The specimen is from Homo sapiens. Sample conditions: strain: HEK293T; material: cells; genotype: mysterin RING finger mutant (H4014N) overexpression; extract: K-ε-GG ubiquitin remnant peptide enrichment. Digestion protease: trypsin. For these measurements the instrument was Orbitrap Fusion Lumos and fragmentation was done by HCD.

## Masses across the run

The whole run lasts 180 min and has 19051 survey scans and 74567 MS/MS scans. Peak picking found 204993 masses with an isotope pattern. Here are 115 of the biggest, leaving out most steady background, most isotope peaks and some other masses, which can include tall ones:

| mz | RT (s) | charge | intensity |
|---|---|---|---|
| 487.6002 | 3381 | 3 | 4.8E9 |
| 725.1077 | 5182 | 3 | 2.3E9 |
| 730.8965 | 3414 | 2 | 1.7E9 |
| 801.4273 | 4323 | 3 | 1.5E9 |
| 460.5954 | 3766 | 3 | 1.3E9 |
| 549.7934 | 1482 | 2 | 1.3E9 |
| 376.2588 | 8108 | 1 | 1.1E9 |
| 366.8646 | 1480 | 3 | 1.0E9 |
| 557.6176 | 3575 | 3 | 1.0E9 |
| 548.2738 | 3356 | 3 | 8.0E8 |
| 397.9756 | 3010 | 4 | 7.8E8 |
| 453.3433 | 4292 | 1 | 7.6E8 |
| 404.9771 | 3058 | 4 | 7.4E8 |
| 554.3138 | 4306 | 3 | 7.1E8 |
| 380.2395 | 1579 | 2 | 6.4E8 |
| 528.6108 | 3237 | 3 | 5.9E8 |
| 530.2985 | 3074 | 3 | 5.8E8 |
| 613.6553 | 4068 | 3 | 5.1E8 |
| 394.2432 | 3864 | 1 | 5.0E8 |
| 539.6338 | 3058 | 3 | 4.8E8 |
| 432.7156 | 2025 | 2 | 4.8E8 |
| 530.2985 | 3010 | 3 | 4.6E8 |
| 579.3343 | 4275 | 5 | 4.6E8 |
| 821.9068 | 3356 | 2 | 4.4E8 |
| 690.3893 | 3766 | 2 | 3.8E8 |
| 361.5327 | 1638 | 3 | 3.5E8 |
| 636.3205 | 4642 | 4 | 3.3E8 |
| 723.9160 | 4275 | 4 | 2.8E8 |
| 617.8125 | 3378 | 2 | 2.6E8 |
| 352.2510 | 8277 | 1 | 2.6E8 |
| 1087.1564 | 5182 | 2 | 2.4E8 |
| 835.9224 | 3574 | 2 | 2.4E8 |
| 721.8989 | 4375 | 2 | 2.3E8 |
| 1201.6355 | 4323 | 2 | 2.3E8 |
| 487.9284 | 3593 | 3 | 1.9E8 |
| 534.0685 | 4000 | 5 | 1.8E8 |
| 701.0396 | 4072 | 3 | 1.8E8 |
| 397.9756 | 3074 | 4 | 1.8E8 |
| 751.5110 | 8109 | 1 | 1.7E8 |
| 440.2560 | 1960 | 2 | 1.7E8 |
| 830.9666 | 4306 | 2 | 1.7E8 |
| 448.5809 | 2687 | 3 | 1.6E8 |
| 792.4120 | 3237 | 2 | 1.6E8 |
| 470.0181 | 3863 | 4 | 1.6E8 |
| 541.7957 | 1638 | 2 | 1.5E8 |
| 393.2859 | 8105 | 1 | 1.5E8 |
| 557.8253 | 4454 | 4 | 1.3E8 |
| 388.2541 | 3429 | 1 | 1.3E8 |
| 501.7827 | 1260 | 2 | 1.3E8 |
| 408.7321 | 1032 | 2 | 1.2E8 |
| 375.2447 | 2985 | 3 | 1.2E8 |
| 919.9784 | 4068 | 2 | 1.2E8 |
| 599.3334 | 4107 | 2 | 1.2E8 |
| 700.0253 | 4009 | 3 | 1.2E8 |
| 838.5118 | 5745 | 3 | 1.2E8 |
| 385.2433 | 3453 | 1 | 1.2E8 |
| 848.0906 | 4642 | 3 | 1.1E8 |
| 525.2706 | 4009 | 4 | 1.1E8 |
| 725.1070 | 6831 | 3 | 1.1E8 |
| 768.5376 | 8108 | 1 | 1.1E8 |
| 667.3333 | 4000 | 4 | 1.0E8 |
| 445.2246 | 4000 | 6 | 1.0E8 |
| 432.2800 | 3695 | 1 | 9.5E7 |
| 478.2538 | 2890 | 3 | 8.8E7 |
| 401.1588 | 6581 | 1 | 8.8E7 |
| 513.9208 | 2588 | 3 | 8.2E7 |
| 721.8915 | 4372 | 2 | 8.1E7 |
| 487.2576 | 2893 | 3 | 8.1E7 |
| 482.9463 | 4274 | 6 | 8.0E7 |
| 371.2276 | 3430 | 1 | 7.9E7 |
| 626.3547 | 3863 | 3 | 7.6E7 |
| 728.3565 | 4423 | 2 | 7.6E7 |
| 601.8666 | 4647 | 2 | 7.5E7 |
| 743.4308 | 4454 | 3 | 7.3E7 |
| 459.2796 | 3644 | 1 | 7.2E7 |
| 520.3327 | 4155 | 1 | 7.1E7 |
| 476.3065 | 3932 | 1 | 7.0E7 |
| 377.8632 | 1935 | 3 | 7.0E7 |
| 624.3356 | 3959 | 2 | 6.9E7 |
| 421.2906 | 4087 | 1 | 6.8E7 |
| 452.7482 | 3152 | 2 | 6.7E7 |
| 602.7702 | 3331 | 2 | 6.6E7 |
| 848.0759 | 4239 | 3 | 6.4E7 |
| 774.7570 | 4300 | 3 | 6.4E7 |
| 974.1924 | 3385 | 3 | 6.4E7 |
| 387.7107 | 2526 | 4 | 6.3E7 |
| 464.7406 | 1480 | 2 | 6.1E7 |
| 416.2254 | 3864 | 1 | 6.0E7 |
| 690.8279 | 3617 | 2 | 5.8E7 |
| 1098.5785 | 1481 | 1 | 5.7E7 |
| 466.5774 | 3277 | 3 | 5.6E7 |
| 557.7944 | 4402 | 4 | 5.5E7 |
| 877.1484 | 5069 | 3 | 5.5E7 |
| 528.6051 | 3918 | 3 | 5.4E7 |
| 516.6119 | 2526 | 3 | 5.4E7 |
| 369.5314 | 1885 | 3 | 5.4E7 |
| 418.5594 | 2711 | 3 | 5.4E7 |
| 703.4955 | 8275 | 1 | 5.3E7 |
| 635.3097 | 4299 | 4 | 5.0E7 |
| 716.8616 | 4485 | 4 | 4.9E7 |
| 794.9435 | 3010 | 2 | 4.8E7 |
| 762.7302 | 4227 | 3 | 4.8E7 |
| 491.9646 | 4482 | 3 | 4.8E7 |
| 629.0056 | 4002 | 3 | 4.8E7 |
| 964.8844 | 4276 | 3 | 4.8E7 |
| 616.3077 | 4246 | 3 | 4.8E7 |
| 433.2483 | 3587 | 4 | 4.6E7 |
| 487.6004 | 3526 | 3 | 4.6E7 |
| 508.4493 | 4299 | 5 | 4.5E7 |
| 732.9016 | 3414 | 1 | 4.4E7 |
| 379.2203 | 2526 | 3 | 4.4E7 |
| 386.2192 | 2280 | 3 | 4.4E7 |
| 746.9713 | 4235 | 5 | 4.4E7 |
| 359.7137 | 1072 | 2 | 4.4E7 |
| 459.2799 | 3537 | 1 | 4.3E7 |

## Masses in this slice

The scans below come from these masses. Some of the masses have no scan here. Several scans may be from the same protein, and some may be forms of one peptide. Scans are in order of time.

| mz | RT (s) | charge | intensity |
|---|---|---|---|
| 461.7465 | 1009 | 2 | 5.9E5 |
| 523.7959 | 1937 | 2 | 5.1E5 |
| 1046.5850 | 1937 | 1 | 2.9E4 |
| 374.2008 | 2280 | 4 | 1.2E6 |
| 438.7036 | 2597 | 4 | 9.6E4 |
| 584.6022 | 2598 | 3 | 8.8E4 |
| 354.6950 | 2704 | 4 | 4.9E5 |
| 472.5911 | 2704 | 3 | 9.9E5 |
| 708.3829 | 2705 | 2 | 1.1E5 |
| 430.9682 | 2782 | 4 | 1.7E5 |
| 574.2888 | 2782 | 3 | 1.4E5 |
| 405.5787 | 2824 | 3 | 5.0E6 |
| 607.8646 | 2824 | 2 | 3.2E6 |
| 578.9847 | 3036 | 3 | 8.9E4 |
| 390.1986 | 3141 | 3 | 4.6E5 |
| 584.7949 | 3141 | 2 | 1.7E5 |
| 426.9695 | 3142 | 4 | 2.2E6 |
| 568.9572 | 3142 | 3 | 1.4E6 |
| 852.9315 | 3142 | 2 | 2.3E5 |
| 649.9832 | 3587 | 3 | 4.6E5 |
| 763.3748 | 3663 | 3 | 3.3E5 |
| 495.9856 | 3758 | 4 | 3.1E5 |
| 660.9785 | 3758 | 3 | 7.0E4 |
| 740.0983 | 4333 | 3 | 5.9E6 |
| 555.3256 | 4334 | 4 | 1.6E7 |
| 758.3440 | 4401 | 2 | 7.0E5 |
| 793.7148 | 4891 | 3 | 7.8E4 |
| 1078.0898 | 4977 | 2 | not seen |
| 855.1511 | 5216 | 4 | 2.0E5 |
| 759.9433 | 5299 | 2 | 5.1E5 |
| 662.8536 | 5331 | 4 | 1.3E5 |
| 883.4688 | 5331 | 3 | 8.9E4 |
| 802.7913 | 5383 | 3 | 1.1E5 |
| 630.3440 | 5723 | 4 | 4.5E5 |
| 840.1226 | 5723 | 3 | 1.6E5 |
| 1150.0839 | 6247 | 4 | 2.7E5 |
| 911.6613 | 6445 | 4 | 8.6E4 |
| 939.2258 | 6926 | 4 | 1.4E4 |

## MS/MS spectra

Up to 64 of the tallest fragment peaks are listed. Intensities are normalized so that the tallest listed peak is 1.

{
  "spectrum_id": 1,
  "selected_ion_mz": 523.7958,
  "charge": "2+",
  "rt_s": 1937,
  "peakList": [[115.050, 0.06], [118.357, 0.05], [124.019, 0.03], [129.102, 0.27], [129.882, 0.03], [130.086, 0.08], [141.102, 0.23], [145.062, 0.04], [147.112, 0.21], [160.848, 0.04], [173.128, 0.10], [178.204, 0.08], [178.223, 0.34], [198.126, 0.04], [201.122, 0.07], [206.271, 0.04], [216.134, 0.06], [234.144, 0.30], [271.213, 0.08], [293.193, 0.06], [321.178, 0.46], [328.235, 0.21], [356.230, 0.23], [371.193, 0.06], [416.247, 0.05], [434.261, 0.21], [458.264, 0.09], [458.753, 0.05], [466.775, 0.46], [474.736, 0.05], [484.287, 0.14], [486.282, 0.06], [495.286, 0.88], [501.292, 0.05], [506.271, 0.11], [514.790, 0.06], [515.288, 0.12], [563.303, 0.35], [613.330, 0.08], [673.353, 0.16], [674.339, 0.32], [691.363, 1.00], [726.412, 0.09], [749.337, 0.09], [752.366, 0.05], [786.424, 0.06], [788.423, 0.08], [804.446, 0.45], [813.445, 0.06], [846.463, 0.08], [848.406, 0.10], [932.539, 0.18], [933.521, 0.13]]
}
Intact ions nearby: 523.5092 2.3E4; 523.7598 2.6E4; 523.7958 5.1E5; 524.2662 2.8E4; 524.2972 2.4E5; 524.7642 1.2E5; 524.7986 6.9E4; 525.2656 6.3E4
Ion assignments: y(1) +K = 147.112, y(2) +S = 234.144, y(3) +S = 321.178, y(4) +L = 434.261, y(5) +E = 563.303, y(6) +Q = 691.363, y(7) +L = 804.446, b(2) +K[+114.0429]L = 356.230, b(3) +Q = 484.287, b(4) +E = 613.330, b(5) +L = 726.412, b(6) +S = 813.445, y(1)-H2O = 129.102, y(1)-NH3 = 130.086, y(2)-H2O = 216.134, y(4)-H2O = 416.247, y(6)-H2O = 673.353, y(6)-NH3 = 674.339, a(2) = 328.235, precursor-H2O++ = 514.790, internal-LS-CO = 173.128, internal-LS = 201.122, internal-LQE = 371.193
Proposed sequence: K[+114.0429]LQELSSK
Estimated confidence: confident, 99%

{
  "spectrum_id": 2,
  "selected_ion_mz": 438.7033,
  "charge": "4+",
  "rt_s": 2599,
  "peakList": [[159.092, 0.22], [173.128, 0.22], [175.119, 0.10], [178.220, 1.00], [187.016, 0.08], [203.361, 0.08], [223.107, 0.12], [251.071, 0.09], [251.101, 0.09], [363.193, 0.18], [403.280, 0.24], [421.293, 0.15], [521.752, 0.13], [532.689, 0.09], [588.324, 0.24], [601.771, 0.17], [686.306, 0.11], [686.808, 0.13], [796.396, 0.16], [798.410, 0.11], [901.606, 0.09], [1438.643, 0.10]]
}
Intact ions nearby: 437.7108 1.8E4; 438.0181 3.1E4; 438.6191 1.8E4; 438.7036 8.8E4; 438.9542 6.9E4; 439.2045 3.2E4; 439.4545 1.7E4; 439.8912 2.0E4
Ion assignments: y(1) +R = 175.119, y(4) +GNK[+114.0429] = 588.324, y(5)++ +H = 363.193, y(8)++ +STE = 521.752, y(9)++ +C[+57.0215] = 601.771, b(2) +YS = 251.101, y(10)-NH3++ = 686.306, a(2) = 223.107, immonium W = 159.092, y(10)-NH3++ isotope = 686.808
Proposed sequence: YSIWC[+57.0215]STEHGNK[+114.0429]R
Estimated confidence: confident, 99%

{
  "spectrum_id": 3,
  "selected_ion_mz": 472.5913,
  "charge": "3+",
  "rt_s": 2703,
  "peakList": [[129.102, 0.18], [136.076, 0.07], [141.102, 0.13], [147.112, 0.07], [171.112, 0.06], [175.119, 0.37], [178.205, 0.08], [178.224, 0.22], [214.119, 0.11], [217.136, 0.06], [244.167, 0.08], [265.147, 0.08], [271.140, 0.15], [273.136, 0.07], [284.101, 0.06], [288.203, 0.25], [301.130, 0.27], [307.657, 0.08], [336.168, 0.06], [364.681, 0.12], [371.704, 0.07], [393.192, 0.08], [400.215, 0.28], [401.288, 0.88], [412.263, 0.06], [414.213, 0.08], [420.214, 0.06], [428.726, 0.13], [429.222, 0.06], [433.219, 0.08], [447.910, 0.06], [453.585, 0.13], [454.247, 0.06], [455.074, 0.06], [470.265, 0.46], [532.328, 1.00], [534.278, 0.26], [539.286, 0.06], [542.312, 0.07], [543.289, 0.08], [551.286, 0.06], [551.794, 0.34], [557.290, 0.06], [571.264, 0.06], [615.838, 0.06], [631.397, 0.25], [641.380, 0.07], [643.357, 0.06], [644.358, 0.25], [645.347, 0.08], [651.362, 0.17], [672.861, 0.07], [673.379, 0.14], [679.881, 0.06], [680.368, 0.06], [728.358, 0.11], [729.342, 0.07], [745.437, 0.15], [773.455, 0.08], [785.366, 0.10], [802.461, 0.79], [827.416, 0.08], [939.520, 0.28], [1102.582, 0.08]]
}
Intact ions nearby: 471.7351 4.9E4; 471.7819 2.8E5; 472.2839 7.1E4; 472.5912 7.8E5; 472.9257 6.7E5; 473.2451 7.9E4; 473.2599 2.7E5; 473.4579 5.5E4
Ion assignments: y(1) +R = 175.119, y(2) +L = 288.203, y(3) +L = 401.288, y(4) +M = 532.328, y(5) +V = 631.397, y(6) +N = 745.437, y(7) +G = 802.461, y(8) +H = 939.520, y(8)++ = 470.265, y(9) +Y = 1102.582, y(9)++ = 551.794, y(10)++ +K[+114.0429] = 672.861, b(4)++ = 307.657, b(5)++ +G = 336.168, b(6) +N = 785.366, b(6)++ = 393.192, y(9)-NH3++ = 543.289, internal-NV = 214.119, internal-GNV = 271.140, internal-YH-CO = 273.136, internal-YH = 301.130, immonium Y = 136.076
Proposed sequence: AK[+114.0429]YHGNVMLLR
Estimated confidence: confident, 99%

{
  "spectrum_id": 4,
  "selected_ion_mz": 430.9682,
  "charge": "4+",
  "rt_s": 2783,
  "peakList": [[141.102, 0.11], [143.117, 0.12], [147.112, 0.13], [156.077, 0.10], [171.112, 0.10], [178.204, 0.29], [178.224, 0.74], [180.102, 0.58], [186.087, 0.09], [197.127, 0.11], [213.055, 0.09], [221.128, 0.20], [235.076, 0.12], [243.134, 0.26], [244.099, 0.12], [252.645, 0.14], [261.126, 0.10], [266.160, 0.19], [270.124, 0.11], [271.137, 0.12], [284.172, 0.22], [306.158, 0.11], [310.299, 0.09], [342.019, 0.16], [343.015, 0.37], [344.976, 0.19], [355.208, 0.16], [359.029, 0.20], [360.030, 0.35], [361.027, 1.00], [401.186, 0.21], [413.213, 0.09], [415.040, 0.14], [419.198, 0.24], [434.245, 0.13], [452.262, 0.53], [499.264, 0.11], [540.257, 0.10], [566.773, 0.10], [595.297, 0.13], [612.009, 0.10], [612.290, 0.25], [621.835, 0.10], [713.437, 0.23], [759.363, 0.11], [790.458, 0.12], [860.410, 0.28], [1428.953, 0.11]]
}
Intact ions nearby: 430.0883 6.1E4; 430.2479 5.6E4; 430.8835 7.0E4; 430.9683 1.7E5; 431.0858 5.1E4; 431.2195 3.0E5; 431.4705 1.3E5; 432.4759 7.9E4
Ion assignments: y(1) +K = 147.112, y(2) +H = 284.172, y(3) +A = 355.208, y(4) +P = 452.262, y(5) +C[+57.0215] = 612.290, y(6) +F = 759.363, y(7) +T = 860.410, y(9)++ +SK[+114.0429] = 595.297, b(2) +LM[+15.9949] = 261.126, b(4) +SA = 419.198, y(2)-H2O = 266.160, b(2)-CH4SO = 197.127, b(4)-H2O = 401.186, internal-PAH = 306.158
Proposed sequence: LM[+15.9949]SAISK[+114.0429]TFC[+57.0215]PAHK
Estimated confidence: confident, 99%

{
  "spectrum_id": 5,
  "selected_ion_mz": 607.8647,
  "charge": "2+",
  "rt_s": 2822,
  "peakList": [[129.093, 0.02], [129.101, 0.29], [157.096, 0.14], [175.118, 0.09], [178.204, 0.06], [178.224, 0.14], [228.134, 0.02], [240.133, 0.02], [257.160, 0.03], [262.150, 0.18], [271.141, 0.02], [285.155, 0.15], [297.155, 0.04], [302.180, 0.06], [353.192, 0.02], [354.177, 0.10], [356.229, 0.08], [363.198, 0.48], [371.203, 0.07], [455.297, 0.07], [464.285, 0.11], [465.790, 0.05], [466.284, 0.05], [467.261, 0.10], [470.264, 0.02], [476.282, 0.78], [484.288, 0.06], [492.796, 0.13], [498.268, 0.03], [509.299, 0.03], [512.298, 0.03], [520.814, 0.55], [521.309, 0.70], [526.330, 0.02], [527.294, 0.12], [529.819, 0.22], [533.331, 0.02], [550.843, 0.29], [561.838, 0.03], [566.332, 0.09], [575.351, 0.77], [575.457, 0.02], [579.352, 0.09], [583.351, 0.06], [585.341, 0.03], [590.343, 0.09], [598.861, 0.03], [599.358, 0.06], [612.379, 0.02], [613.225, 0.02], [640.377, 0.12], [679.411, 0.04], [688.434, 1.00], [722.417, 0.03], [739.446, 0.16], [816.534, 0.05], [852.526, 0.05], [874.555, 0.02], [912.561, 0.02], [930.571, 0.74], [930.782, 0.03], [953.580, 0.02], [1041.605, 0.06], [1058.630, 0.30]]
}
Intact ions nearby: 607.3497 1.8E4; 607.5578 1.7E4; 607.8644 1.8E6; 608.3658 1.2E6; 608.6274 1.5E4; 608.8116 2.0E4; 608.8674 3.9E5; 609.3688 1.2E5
Ion assignments: y(1) +R = 175.118, y(2) +S = 262.150, y(3) +T = 363.198, y(4) +L = 476.282, y(5) +V = 575.351, y(6) +L = 688.434, y(7) +K[+114.0429] = 930.571, y(7)++ = 465.790, y(8) +Q = 1058.630, y(8)++ = 529.819, y(9)++ +V = 579.352, b(2) +GV = 157.096, b(3) +Q = 285.155, b(4) +K[+114.0429] = 527.294, b(5) +L = 640.377, b(6) +V = 739.446, b(7) +L = 852.526, b(8) +T = 953.580, y(7)-H2O = 912.561, y(8)-NH3 = 1041.605, y(8)-NH3++ = 521.309, b(6)-NH3 = 722.417, b(9)-NH3++ = 512.298, a(2) = 129.101, a(3) = 257.160, a(5) = 612.379, precursor-H2O++ = 598.861, internal-VQ = 228.134, internal-K[+114.0429]L = 356.229, internal-QK[+114.0429] = 371.203, internal-K[+114.0429]LV = 455.297, internal-QK[+114.0429]L = 484.288, internal-VQK[+114.0429]L = 583.351
Proposed sequence: GVQK[+114.0429]LVLTSR
Estimated confidence: confident, 99%

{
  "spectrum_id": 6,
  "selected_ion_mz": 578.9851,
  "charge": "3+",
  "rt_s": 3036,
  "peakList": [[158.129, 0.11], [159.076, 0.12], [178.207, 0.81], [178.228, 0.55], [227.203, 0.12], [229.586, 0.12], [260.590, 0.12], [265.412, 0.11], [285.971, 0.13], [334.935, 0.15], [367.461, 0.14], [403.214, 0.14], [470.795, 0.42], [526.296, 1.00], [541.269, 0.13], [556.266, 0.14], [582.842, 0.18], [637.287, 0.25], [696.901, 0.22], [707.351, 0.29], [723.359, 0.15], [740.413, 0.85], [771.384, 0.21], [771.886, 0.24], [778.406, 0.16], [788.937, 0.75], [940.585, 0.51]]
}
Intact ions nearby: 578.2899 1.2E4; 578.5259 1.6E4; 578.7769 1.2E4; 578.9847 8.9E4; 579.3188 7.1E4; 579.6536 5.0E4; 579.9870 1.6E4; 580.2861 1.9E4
Ion assignments: y(7) = 940.585, y(7)++ = 470.795, y(9)++ +SH = 582.842, y(11)++ +VE = 696.901, y(12)++ +S = 740.413, y(13)++ +P = 788.937, y(13)+++ = 526.296, b(2) +SA = 159.076
Proposed sequence: SAPSVESHPVLEKLK[+114.0429]
Estimated confidence: possible, 50%
Other possibilities: SAPSVESHPVLEK[+114.0429]LK, unlikely, 35%
Localization is not certain.

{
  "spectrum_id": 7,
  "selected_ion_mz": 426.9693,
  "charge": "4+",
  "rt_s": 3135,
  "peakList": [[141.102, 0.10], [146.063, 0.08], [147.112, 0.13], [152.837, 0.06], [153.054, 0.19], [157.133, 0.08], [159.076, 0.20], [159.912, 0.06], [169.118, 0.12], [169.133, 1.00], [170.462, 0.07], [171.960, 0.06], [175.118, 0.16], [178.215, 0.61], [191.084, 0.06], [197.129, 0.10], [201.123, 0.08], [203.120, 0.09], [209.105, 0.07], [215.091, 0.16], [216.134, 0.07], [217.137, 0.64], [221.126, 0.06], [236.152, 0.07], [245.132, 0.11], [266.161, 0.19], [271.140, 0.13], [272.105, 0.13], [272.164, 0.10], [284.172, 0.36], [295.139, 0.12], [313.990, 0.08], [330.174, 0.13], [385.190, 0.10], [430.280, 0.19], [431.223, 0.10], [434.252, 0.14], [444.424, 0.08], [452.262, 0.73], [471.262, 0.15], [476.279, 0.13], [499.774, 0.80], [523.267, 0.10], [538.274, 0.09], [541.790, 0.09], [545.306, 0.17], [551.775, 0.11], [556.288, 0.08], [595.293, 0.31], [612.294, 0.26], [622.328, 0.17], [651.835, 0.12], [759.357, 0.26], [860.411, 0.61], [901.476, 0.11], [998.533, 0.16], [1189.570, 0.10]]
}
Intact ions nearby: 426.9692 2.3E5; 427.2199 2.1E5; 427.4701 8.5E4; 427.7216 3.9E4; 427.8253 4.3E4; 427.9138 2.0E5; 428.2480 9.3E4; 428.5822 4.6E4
Against scan 4, the neutral mass is about 16.00 Da lighter. Shared peaks include scan 4's y(1), y(2), y(4), y(5), y(6), y(7) and y(9)++. Shifted by that mass: scan 4's b(2) to 245.132.
Ion assignments: y(1) +K = 147.112, y(2) +H = 284.172, y(4) +PA = 452.262, y(5) +C[+57.0215] = 612.294, y(6) +F = 759.357, y(7) +T = 860.411, y(8)++ +K[+114.0429] = 551.775, y(9) +S = 1189.570, y(9)++ = 595.293, y(10)++ +I = 651.835, b(2) +LM = 245.132, y(2)-H2O = 266.161, y(4)-H2O = 434.252, b(4)-H2O = 385.190, a(2) = 217.137, internal-SK[+114.0429]T = 431.223
Proposed sequence: LMSAISK[+114.0429]TFC[+57.0215]PAHK
Estimated confidence: confident, 99%

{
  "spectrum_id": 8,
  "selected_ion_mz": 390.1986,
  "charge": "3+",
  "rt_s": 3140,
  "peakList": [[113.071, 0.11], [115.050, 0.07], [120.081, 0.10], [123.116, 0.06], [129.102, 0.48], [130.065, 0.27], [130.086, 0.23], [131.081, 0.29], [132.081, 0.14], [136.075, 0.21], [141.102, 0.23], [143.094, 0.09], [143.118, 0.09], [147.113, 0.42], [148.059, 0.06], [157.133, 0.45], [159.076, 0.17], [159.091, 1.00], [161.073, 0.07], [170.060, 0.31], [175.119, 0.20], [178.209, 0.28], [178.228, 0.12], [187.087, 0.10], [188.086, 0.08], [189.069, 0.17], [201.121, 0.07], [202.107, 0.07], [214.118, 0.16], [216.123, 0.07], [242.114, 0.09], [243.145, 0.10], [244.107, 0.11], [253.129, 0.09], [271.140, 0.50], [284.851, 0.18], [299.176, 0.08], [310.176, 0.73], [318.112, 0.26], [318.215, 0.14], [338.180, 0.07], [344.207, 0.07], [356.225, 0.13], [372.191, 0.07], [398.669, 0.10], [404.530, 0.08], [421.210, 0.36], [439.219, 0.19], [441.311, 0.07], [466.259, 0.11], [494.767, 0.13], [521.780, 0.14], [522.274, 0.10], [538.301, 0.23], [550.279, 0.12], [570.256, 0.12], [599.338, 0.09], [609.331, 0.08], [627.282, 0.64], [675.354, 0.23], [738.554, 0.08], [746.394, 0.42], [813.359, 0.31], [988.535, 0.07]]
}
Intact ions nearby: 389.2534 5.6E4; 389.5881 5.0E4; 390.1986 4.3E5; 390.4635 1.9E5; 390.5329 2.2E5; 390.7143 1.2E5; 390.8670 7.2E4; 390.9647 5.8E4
Ion assignments: y(1) +K = 147.113, y(2) +Y = 310.176, y(3) +E = 439.219, y(4) +M = 570.256, y(5) +G = 627.282, y(6) +W = 813.359, b(2) +LK[+114.0429] = 356.225, b(4) +WG = 599.338, y(1)-H2O = 129.102, y(1)-NH3 = 130.086, y(3)-H2O = 421.210, y(6)-NH3++ = 398.669, internal-GME = 318.112, immonium Y = 136.075, immonium W = 159.091
Proposed sequence: LK[+114.0429]WGMEYK
Estimated confidence: confident, 99%

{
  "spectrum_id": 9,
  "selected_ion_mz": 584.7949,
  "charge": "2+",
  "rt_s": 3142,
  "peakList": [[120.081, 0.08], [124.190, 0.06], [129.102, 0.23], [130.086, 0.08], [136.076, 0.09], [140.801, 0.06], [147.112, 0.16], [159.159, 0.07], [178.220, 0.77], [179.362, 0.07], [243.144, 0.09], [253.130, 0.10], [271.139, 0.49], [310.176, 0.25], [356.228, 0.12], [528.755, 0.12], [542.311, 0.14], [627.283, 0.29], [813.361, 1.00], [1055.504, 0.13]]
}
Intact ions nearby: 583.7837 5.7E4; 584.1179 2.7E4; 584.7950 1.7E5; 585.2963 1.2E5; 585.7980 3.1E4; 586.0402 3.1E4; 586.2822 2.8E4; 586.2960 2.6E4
Same neutral mass as scan 8, at another charge and at about the same time. Recurring here: that scan's b(2), y(1), y(2), y(5) and y(6).
Ion assignments: y(1) +K = 147.112, y(2) +Y = 310.176, y(5) +GME = 627.283, y(6) +W = 813.361, y(7) +K[+114.0429] = 1055.504, b(2) +LK[+114.0429] = 356.228, b(3) +W = 542.311, y(1)-H2O = 129.102, y(1)-NH3 = 130.086, immonium Y = 136.076
Proposed sequence: LK[+114.0429]WGMEYK
Estimated confidence: confident, 99%

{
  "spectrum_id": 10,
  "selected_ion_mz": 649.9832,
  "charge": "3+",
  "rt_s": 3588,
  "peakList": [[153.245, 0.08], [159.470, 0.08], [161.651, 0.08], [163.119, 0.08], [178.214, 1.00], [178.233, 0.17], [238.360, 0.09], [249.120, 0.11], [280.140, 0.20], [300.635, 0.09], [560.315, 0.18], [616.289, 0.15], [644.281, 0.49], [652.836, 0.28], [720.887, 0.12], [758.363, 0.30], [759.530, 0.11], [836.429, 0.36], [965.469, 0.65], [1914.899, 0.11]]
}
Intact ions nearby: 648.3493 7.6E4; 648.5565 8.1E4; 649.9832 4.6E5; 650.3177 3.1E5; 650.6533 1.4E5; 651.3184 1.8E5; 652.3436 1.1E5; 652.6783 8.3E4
Ion assignments: y(4) = 560.315, y(6) +FE = 836.429, y(7) +E = 965.469, y(9)++ +PK[+114.0429] = 652.836, b(3) +AAH = 280.140, b(6) +SYN = 644.281
Proposed sequence: AAHSYNPK[+114.0429]EFEWNLK
Estimated confidence: probable, 90%

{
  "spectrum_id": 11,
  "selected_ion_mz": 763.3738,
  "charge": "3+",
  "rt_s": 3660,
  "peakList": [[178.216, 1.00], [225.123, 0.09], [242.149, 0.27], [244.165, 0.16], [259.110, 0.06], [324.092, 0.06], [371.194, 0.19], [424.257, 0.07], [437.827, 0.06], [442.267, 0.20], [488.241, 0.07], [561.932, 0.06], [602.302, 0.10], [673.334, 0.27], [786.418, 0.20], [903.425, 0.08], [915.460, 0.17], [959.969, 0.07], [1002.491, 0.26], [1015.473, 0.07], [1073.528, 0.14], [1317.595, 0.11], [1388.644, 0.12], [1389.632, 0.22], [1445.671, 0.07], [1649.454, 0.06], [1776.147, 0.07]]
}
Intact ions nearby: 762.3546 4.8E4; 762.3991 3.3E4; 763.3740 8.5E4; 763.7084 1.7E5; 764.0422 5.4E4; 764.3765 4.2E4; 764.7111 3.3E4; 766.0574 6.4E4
Ion assignments: y(2) +PK = 244.165, y(4) +PT = 442.267, y(5) +C[+57.0215] = 602.302, y(6) +A = 673.334, y(7) +L = 786.418, y(8) +E = 915.460, y(9) +S = 1002.491, y(10) +A = 1073.528, y(12) +DE = 1317.595, y(13) +A = 1388.644, b(2) +LQ = 242.149, b(3) +E = 371.194, y(4)-H2O = 424.257, y(18)-NH3++ = 1015.473, b(2)-NH3 = 225.123
Proposed sequence: LQELSSK[+114.0429]ADEASELAC[+57.0215]PTPK
Estimated confidence: confident, 99%

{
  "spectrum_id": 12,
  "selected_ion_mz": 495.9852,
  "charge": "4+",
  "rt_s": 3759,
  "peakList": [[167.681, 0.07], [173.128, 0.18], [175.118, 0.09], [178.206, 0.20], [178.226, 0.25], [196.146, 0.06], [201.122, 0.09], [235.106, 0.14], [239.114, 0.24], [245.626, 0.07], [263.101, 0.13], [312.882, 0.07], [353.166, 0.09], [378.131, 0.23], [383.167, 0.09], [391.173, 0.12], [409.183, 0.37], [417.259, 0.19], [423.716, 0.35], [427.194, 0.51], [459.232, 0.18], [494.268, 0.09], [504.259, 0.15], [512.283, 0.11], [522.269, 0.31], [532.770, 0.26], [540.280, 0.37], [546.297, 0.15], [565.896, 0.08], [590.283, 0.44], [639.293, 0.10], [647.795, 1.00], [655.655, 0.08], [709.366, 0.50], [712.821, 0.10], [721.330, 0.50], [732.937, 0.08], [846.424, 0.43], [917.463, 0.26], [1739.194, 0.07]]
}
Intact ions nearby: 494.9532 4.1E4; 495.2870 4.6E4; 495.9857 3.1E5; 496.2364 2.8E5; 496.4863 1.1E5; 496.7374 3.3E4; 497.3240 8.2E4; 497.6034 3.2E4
Ion assignments: y(1) +R = 175.118, y(2) +K[+114.0429] = 417.259, y(3) +E = 546.297, y(4) +Y = 709.366, y(5) +H = 846.424, y(5)++ = 423.716, y(6) +A = 917.463, y(6)++ = 459.232, y(7)++ +F = 532.770, y(8)++ +D = 590.283, y(9)++ +D = 647.795, y(10)++ +F = 721.330, b(2) +HT = 239.114, b(4) +TS = 427.194, b(5) +I = 540.280, y(10)-NH3++ = 712.821, b(4)-H2O = 409.183, b(5)-H2O = 522.269, a(5) = 512.283, internal-SI-CO = 173.128, internal-SI = 201.122, internal-FD-CO = 235.106, internal-FD = 263.101, internal-FDD = 378.131
Proposed sequence: HTTSIFDDFAHYEK[+114.0429]R
Estimated confidence: confident, 99%

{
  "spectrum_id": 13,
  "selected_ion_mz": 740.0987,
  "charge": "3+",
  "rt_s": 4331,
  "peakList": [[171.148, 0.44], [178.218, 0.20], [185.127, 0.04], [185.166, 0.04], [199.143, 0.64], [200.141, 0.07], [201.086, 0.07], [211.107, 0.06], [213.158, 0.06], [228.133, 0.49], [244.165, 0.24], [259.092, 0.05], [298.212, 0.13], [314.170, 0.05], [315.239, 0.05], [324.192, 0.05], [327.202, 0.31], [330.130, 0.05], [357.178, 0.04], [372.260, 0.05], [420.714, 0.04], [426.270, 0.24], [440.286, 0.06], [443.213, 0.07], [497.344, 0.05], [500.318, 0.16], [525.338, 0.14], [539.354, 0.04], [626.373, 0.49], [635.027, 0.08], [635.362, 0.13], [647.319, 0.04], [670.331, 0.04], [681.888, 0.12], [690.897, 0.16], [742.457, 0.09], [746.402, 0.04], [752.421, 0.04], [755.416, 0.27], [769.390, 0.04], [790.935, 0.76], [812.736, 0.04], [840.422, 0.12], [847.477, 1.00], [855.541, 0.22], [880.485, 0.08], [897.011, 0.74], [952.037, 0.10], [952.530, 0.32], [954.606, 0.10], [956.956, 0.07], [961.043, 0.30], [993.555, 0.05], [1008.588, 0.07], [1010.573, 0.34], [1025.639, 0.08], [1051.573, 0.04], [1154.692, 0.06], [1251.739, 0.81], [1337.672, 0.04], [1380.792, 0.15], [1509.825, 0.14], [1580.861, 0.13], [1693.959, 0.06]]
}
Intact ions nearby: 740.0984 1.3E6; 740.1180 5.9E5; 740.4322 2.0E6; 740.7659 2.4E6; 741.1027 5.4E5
Ion assignments: y(2) +PK = 244.165, y(3) +K = 372.260, y(5) +GA = 500.318, y(6) +K[+114.0429] = 742.457, y(7) +L = 855.541, y(8) +V = 954.606, y(9) +A = 1025.639, y(10) +E = 1154.692, y(11) +P = 1251.739, y(11)++ = 626.373, y(12) +E = 1380.792, y(12)++ = 690.897, y(13) +E = 1509.825, y(13)++ = 755.416, y(14) +A = 1580.861, y(14)++ = 790.935, y(15) +L = 1693.959, y(15)++ = 847.477, y(16)++ +V = 897.011, y(17)++ +Q = 961.043, y(18)++ +V = 1010.573, b(2) +VV = 199.143, b(3) +V = 298.212, b(4) +Q = 426.270, b(5) +V = 525.338, y(12)-H2O++ = 681.888, y(17)-H2O++ = 952.037, y(17)-NH3++ = 952.530, a(2) = 171.148, a(5) = 497.344, internal-LA = 185.127, internal-VL-CO = 185.166, internal-AK = 200.141, internal-AE = 201.086, internal-VL = 213.158, internal-VQ = 228.133, internal-EE = 259.092, internal-LAE = 314.170, internal-VVQ = 327.202, internal-AEE = 330.130, internal-VQVL = 440.286, internal-LAEE = 443.213
Proposed sequence: VVVQVLAEEPEAVLK[+114.0429]GAKPK
Estimated confidence: confident, 99%

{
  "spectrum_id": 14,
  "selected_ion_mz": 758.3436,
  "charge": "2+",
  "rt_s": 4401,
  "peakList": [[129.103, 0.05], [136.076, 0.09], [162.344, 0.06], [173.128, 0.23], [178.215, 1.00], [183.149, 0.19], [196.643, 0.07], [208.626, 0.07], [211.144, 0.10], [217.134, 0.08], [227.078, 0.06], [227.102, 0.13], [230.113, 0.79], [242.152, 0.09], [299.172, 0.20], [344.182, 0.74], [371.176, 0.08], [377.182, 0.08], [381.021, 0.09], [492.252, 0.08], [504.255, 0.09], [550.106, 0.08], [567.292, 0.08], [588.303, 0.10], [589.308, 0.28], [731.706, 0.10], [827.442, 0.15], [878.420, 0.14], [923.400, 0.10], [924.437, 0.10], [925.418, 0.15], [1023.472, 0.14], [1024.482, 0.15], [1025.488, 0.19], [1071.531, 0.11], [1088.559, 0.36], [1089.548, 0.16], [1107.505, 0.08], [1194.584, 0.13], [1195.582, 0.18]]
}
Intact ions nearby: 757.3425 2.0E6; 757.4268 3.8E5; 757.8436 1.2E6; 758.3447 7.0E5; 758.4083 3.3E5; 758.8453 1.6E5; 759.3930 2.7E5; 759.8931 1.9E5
Ion assignments: nothing assigned
Proposed sequence: unknown

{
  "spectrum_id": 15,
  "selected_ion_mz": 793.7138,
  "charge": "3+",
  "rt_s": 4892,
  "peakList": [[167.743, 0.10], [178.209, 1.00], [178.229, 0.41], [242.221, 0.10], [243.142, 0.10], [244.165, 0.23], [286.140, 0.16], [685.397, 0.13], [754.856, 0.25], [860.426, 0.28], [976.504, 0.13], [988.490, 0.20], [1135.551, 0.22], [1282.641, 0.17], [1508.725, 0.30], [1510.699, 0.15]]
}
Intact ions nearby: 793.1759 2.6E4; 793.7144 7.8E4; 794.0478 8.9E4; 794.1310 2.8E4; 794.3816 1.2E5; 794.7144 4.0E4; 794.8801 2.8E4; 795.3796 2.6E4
Ion assignments: y(2) +PK = 244.165, y(6) = 860.426, y(7) +Q = 988.490, y(8) +F = 1135.551, y(9) +F = 1282.641, y(11) +PE = 1508.725, y(11)++ = 754.856, b(3) +DGL = 286.140
Proposed sequence: DGLLENQTPEFFQDVC[+57.0215]K[+114.0429]PK
Estimated confidence: probable, 90%

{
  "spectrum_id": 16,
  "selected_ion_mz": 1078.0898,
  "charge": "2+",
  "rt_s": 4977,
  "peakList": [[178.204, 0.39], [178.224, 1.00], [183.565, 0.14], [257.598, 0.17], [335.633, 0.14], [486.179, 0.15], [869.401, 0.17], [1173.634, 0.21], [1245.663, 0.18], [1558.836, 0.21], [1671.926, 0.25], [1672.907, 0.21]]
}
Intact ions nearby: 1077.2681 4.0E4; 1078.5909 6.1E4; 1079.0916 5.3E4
Ion assignments: y(9) = 1173.634, y(13) = 1558.836, y(14) +L = 1671.926
Proposed sequence: GVDLVLNSLAEEK[+114.0429]LQASVR
Estimated confidence: possible, 60%

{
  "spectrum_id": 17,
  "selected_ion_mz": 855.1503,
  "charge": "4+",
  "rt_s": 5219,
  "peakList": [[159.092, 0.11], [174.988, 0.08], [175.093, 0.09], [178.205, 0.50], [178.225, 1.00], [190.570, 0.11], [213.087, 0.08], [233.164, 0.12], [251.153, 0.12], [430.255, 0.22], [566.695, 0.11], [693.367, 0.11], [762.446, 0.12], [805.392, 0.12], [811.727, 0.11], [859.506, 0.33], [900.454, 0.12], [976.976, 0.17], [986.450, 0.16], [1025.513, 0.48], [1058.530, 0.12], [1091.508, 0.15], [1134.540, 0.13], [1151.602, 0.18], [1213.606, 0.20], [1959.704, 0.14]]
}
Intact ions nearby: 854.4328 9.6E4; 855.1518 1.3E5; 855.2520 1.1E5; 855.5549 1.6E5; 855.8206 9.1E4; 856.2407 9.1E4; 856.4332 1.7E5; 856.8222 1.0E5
Ion assignments: y(5) = 762.446, y(6) +P = 859.506, y(6)++ = 430.255, y(16)++ = 976.976, y(17)++ +P = 1025.513, immonium W = 159.092
Proposed sequence: GFMMEPDWPLYPPPSHAC[+57.0215]EDSLPPYK[+114.0429]LK as its M+1 isotope
Estimated confidence: possible, 45%
Other possibilities: GFMMEPDWPLYPPPSHAC[+57.0215]EDSLPPYKLK[+114.0429] as its M+1 isotope, unlikely, 15%
Localization is not certain.

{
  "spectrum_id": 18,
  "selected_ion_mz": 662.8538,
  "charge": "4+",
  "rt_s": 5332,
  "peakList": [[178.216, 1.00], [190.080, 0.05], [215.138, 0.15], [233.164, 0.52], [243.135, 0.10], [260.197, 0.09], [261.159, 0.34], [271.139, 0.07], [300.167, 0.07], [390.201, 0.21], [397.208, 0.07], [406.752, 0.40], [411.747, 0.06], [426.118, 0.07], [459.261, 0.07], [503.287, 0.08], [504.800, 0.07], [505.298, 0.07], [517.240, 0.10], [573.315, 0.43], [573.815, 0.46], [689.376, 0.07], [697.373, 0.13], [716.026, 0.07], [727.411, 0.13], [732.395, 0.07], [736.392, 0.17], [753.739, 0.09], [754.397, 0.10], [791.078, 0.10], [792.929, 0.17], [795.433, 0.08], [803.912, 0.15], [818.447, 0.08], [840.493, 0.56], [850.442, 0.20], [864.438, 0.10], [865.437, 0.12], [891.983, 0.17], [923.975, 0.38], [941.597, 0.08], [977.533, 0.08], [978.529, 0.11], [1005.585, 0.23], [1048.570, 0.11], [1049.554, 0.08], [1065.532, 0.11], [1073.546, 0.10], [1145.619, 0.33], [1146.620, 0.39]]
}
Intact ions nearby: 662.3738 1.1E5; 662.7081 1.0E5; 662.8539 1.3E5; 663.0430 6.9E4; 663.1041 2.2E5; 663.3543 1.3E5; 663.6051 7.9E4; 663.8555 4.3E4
Ion assignments: y(2) +LK = 260.197, y(7) = 795.433, y(9) +PL = 1005.585, y(13)++ = 736.392, y(14)++ +L = 792.929, y(15)++ +D = 850.442, y(16)++ +F = 923.975, y(18)++ +GK[+114.0429] = 1073.546, y(19)+++ +I = 753.739, b(2) +FL = 261.159, b(3) +E = 390.201, b(4) +I = 503.287, y(15)-CH4SO++ = 818.447, y(16)-CH4SO++ = 891.983, a(2) = 233.164
Proposed sequence: FLEIGK[+114.0429]FDLSQNHPLGM[+15.9949]AIFLK
Estimated confidence: probable, 90%

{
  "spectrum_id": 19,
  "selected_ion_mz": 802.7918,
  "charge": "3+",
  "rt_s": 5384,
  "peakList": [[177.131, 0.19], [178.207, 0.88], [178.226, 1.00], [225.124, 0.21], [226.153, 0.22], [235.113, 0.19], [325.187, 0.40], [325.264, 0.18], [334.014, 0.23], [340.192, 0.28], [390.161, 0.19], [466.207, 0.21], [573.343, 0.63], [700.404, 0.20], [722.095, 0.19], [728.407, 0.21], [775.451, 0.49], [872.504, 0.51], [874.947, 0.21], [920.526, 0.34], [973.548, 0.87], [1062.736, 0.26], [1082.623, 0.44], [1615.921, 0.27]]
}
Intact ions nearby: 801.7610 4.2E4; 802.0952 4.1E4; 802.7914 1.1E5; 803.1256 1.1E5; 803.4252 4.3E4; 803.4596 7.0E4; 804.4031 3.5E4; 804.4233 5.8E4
Ion assignments: y(5) = 573.343, y(7) +GK[+114.0429] = 872.504, y(8) +T = 973.548, y(16)++ = 920.526, y(19)++ +PLN = 1082.623, b(3) +[+42.0106]-SLP = 340.192, b(2)-H2O = 225.124, internal-PLN = 325.187
Proposed sequence: [+42.0106]-SLPLNPKPFLNGLTGK[+114.0429]PVMVK
Estimated confidence: probable, 90%

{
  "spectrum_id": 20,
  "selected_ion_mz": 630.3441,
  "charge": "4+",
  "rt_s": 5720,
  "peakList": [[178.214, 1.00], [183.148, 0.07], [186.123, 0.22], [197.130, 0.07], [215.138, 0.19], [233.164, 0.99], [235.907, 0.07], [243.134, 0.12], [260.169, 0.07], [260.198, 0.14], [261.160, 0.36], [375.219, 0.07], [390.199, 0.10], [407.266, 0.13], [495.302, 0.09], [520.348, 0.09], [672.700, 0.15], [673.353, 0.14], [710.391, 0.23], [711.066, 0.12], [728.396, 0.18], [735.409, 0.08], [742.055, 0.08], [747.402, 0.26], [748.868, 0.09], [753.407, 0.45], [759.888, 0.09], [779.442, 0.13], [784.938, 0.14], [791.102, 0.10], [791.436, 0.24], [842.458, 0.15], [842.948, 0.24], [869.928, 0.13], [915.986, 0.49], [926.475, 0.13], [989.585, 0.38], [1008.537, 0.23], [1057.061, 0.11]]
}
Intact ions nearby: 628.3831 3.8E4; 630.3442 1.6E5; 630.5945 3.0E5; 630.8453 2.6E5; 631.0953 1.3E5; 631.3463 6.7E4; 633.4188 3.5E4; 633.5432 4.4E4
Against scan 18, the neutral mass is about 130.04 Da lighter. The peaks in common include scan 18's b(2), b(3) and y(2). Shifted by that mass, divided by the ion's charge: that scan's y(18)++ to 1008.537, y(19)+++ to 710.391.
Ion assignments: y(2) +LK = 260.198, y(3) +F = 407.266, y(4) +I = 520.348, y(7) +GMA = 779.442, y(9) +PL = 989.585, y(9)++ = 495.302, y(13)++ = 728.396, y(14)++ +L = 784.938, y(15)++ +D = 842.458, y(16)++ +F = 915.986, y(18)++ +GK = 1008.537, y(18)+++ = 672.700, y(19)+++ +I = 710.391, y(20)+++ +E = 753.407, y(21)+++ +L = 791.102, b(2) +FL = 261.160, b(3) +E = 390.199, a(2) = 233.164, internal-GK = 186.123, internal-LE-CO = 215.138, internal-LE = 243.134, y(21)+++ isotope = 791.436
Proposed sequence: FLEIGKFDLSQNHPLGMAIFLK
Estimated confidence: confident, 99%

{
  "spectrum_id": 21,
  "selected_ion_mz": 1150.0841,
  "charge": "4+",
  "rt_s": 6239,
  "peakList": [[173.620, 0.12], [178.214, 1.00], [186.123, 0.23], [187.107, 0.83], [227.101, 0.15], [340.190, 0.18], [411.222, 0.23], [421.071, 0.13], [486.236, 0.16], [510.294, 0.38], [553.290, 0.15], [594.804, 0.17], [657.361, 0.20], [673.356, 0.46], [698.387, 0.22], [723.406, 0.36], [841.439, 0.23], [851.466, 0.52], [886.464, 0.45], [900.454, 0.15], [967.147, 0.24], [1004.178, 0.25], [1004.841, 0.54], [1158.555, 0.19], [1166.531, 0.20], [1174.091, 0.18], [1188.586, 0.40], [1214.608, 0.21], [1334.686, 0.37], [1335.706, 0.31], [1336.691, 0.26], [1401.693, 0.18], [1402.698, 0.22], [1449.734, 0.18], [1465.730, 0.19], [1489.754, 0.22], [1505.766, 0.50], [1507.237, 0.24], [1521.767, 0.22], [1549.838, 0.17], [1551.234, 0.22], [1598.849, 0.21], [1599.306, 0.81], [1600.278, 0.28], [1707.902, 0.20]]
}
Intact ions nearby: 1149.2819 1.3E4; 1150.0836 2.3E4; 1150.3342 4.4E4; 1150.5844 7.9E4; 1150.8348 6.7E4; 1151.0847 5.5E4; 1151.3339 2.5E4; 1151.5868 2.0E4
Ion assignments: y(2) +PA = 187.107, y(6) = 657.361, y(8) +PP = 851.466, y(12) = 1334.686, y(13) +M = 1465.730, y(14) +K[+114.0429] = 1707.902, b(5) = 553.290, b(7) +AV = 723.406, b(8) +Y = 886.464, b(13) = 1401.693, a(2) = 186.123, internal-PEIA = 411.222, internal-PPQY = 486.236, internal-PEIAV = 510.294, internal-PEIAVY = 673.356, internal-PPQYVL = 698.387, b(13) isotope = 1402.698
Proposed sequence: NVPEIAVYPAFEAPPQYVLPTYEMAVK[+114.0429]MPEKEPPPPYLPA
Estimated confidence: probable, 90%

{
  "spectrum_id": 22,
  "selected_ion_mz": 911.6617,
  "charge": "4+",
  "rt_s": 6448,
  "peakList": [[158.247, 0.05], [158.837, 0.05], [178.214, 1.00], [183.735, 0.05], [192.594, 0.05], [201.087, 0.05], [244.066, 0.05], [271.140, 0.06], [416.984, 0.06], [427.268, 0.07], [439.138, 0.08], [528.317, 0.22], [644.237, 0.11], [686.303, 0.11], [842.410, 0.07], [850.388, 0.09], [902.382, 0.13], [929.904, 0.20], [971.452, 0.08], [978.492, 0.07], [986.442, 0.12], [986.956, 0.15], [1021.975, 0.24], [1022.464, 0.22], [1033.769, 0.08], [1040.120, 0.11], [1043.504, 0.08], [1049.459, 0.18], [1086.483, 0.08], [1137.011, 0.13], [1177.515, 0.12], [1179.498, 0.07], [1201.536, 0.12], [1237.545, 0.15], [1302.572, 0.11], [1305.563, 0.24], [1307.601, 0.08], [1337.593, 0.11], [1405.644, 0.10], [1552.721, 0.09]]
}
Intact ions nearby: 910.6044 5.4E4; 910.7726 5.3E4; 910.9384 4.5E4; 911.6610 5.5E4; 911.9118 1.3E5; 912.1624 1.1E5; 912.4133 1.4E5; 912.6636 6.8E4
Ion assignments: y(5) = 686.303, y(7) +TD = 902.382, y(8) +F = 1049.459, y(9) +Q = 1177.515, y(10) +Q = 1305.563, y(14)++ = 929.904, y(15)++ +I = 986.442, y(16)++ +A = 1021.975, y(17)++ +E = 1086.483, y(18)++ +T = 1137.011, y(19)++ +E = 1201.536, b(3) +AK[+114.0429]L = 427.268, b(4) +T = 528.317, b(7) +PGC[+57.0215] = 842.410, b(8) +E = 971.452, internal-EA = 201.087, internal-PGC[+57.0215]EAE = 644.237
Proposed sequence: AK[+114.0429]LTPGC[+57.0215]EAEAETEAIC[+57.0215]FFVQQFTDMEHNR
Estimated confidence: confident, 99%

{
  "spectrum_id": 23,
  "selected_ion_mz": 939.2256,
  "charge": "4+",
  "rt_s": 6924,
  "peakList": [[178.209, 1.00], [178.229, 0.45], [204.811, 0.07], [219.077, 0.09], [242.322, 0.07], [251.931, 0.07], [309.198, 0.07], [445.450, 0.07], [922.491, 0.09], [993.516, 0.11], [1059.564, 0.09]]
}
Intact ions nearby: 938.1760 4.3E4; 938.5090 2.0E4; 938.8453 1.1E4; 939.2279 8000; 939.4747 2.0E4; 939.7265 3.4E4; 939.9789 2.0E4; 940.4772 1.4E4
Ion assignments: y(7) = 922.491, y(8) +A = 993.516, b(2) +M[+15.9949]A = 219.077
Proposed sequence: M[+15.9949]ASC[+57.0215]LEVLDLFLNQPHMVLSSFVLAEK[+114.0429]AAAYR
Estimated confidence: possible, 45%
Other possibilities: MASC[+57.0215]LEVLDLFLNQPHM[+15.9949]VLSSFVLAEK[+114.0429]AAAYR, unlikely, 15%
Localization is not certain.

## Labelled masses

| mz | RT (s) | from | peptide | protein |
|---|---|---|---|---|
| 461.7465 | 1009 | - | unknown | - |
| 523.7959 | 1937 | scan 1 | K[+114.0429]LQELSSK | FASN |
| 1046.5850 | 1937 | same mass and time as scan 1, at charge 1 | K[+114.0429]LQELSSK | FASN |
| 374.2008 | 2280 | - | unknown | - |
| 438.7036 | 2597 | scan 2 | YSIWC[+57.0215]STEHGNK[+114.0429]R | YTHDF1 (or a close relative) |
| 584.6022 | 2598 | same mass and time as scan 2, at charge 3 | YSIWC[+57.0215]STEHGNK[+114.0429]R | YTHDF1 (or a close relative) |
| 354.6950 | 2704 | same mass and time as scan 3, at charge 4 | AK[+114.0429]YHGNVMLLR | FASN |
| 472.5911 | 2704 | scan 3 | AK[+114.0429]YHGNVMLLR | FASN |
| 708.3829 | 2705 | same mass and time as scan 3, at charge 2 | AK[+114.0429]YHGNVMLLR | FASN |
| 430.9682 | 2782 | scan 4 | LM[+15.9949]SAISK[+114.0429]TFC[+57.0215]PAHK | FASN |
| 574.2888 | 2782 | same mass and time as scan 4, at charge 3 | LM[+15.9949]SAISK[+114.0429]TFC[+57.0215]PAHK | FASN |
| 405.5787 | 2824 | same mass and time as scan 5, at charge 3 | GVQK[+114.0429]LVLTSR | FASN |
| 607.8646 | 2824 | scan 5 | GVQK[+114.0429]LVLTSR | FASN |
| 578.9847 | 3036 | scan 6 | SAPSVESHPVLEKLK[+114.0429] (site uncertain) | YTHDF1 |
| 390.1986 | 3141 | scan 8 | LK[+114.0429]WGMEYK | SNRPF |
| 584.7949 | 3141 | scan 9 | LK[+114.0429]WGMEYK | SNRPF |
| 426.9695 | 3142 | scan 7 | LMSAISK[+114.0429]TFC[+57.0215]PAHK | FASN |
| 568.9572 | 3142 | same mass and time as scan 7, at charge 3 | LMSAISK[+114.0429]TFC[+57.0215]PAHK | FASN |
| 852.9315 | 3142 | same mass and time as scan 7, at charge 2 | LMSAISK[+114.0429]TFC[+57.0215]PAHK | FASN |
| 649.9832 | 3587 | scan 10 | AAHSYNPK[+114.0429]EFEWNLK | YTHDF1 |
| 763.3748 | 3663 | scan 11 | LQELSSK[+114.0429]ADEASELAC[+57.0215]PTPK | FASN |
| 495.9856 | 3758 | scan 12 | HTTSIFDDFAHYEK[+114.0429]R | YTHDF1 (or a close relative) |
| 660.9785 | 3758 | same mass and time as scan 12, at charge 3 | HTTSIFDDFAHYEK[+114.0429]R | YTHDF1 (or a close relative) |
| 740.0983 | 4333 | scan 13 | VVVQVLAEEPEAVLK[+114.0429]GAKPK | FASN |
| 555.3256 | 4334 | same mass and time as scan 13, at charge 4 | VVVQVLAEEPEAVLK[+114.0429]GAKPK | FASN |
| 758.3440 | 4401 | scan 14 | unknown | - |
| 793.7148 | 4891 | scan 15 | DGLLENQTPEFFQDVC[+57.0215]K[+114.0429]PK | FASN |
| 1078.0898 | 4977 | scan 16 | GVDLVLNSLAEEK[+114.0429]LQASVR (uncertain) | FASN, if the peptide is right |
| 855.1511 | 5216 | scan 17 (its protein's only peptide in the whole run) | GFMMEPDWPLYPPPSHAC[+57.0215]EDSLPPYK[+114.0429]LK as its M+1 isotope (only a guess) | TMEM59L, if the peptide is right (rests on one peptide) |
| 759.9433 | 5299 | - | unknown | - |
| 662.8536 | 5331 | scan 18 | FLEIGK[+114.0429]FDLSQNHPLGM[+15.9949]AIFLK | FASN |
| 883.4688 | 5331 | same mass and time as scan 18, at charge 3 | FLEIGK[+114.0429]FDLSQNHPLGM[+15.9949]AIFLK | FASN |
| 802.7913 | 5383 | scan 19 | [+42.0106]-SLPLNPKPFLNGLTGK[+114.0429]PVMVK | SNRPF |
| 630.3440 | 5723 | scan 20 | FLEIGKFDLSQNHPLGMAIFLK | FASN |
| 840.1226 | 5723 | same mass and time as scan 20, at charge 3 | FLEIGKFDLSQNHPLGMAIFLK | FASN |
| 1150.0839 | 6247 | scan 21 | NVPEIAVYPAFEAPPQYVLPTYEMAVK[+114.0429]MPEKEPPPPYLPA | LAPTM4A |
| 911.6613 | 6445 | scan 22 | AK[+114.0429]LTPGC[+57.0215]EAEAETEAIC[+57.0215]FFVQQFTDMEHNR | FASN |
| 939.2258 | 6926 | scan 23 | M[+15.9949]ASC[+57.0215]LEVLDLFLNQPHMVLSSFVLAEK[+114.0429]AAAYR (only a guess) | FASN, if the peptide is right |

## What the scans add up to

- Scans 1, 3, 4, 5, 7, 11, 13, 15, 18, 20 and 22: 9 peptides of Fatty acid synthase (FASN, P49327). These scans cover residues 1766-1787, 1852-1885, 1908-1917, 1977-1995, 2186-2206, 2353-2382 and 2437-2447 of its 2511 residues. Scans 16 and 23 may belong here too.
- Scans 2, 6, 10 and 12: 4 peptides of YTH domain-containing family protein 1 (YTHDF1, Q9BYJ9). These scans cover residues 358-387, 408-420 and 528-542 of its 559 residues. 2 of the peptides could also come from a close relative.
- Scans 8, 9 and 19: 2 peptides of Small nuclear ribonucleoprotein F (SNRPF, P62306). These scans cover residues 2-30 of its 86 residues.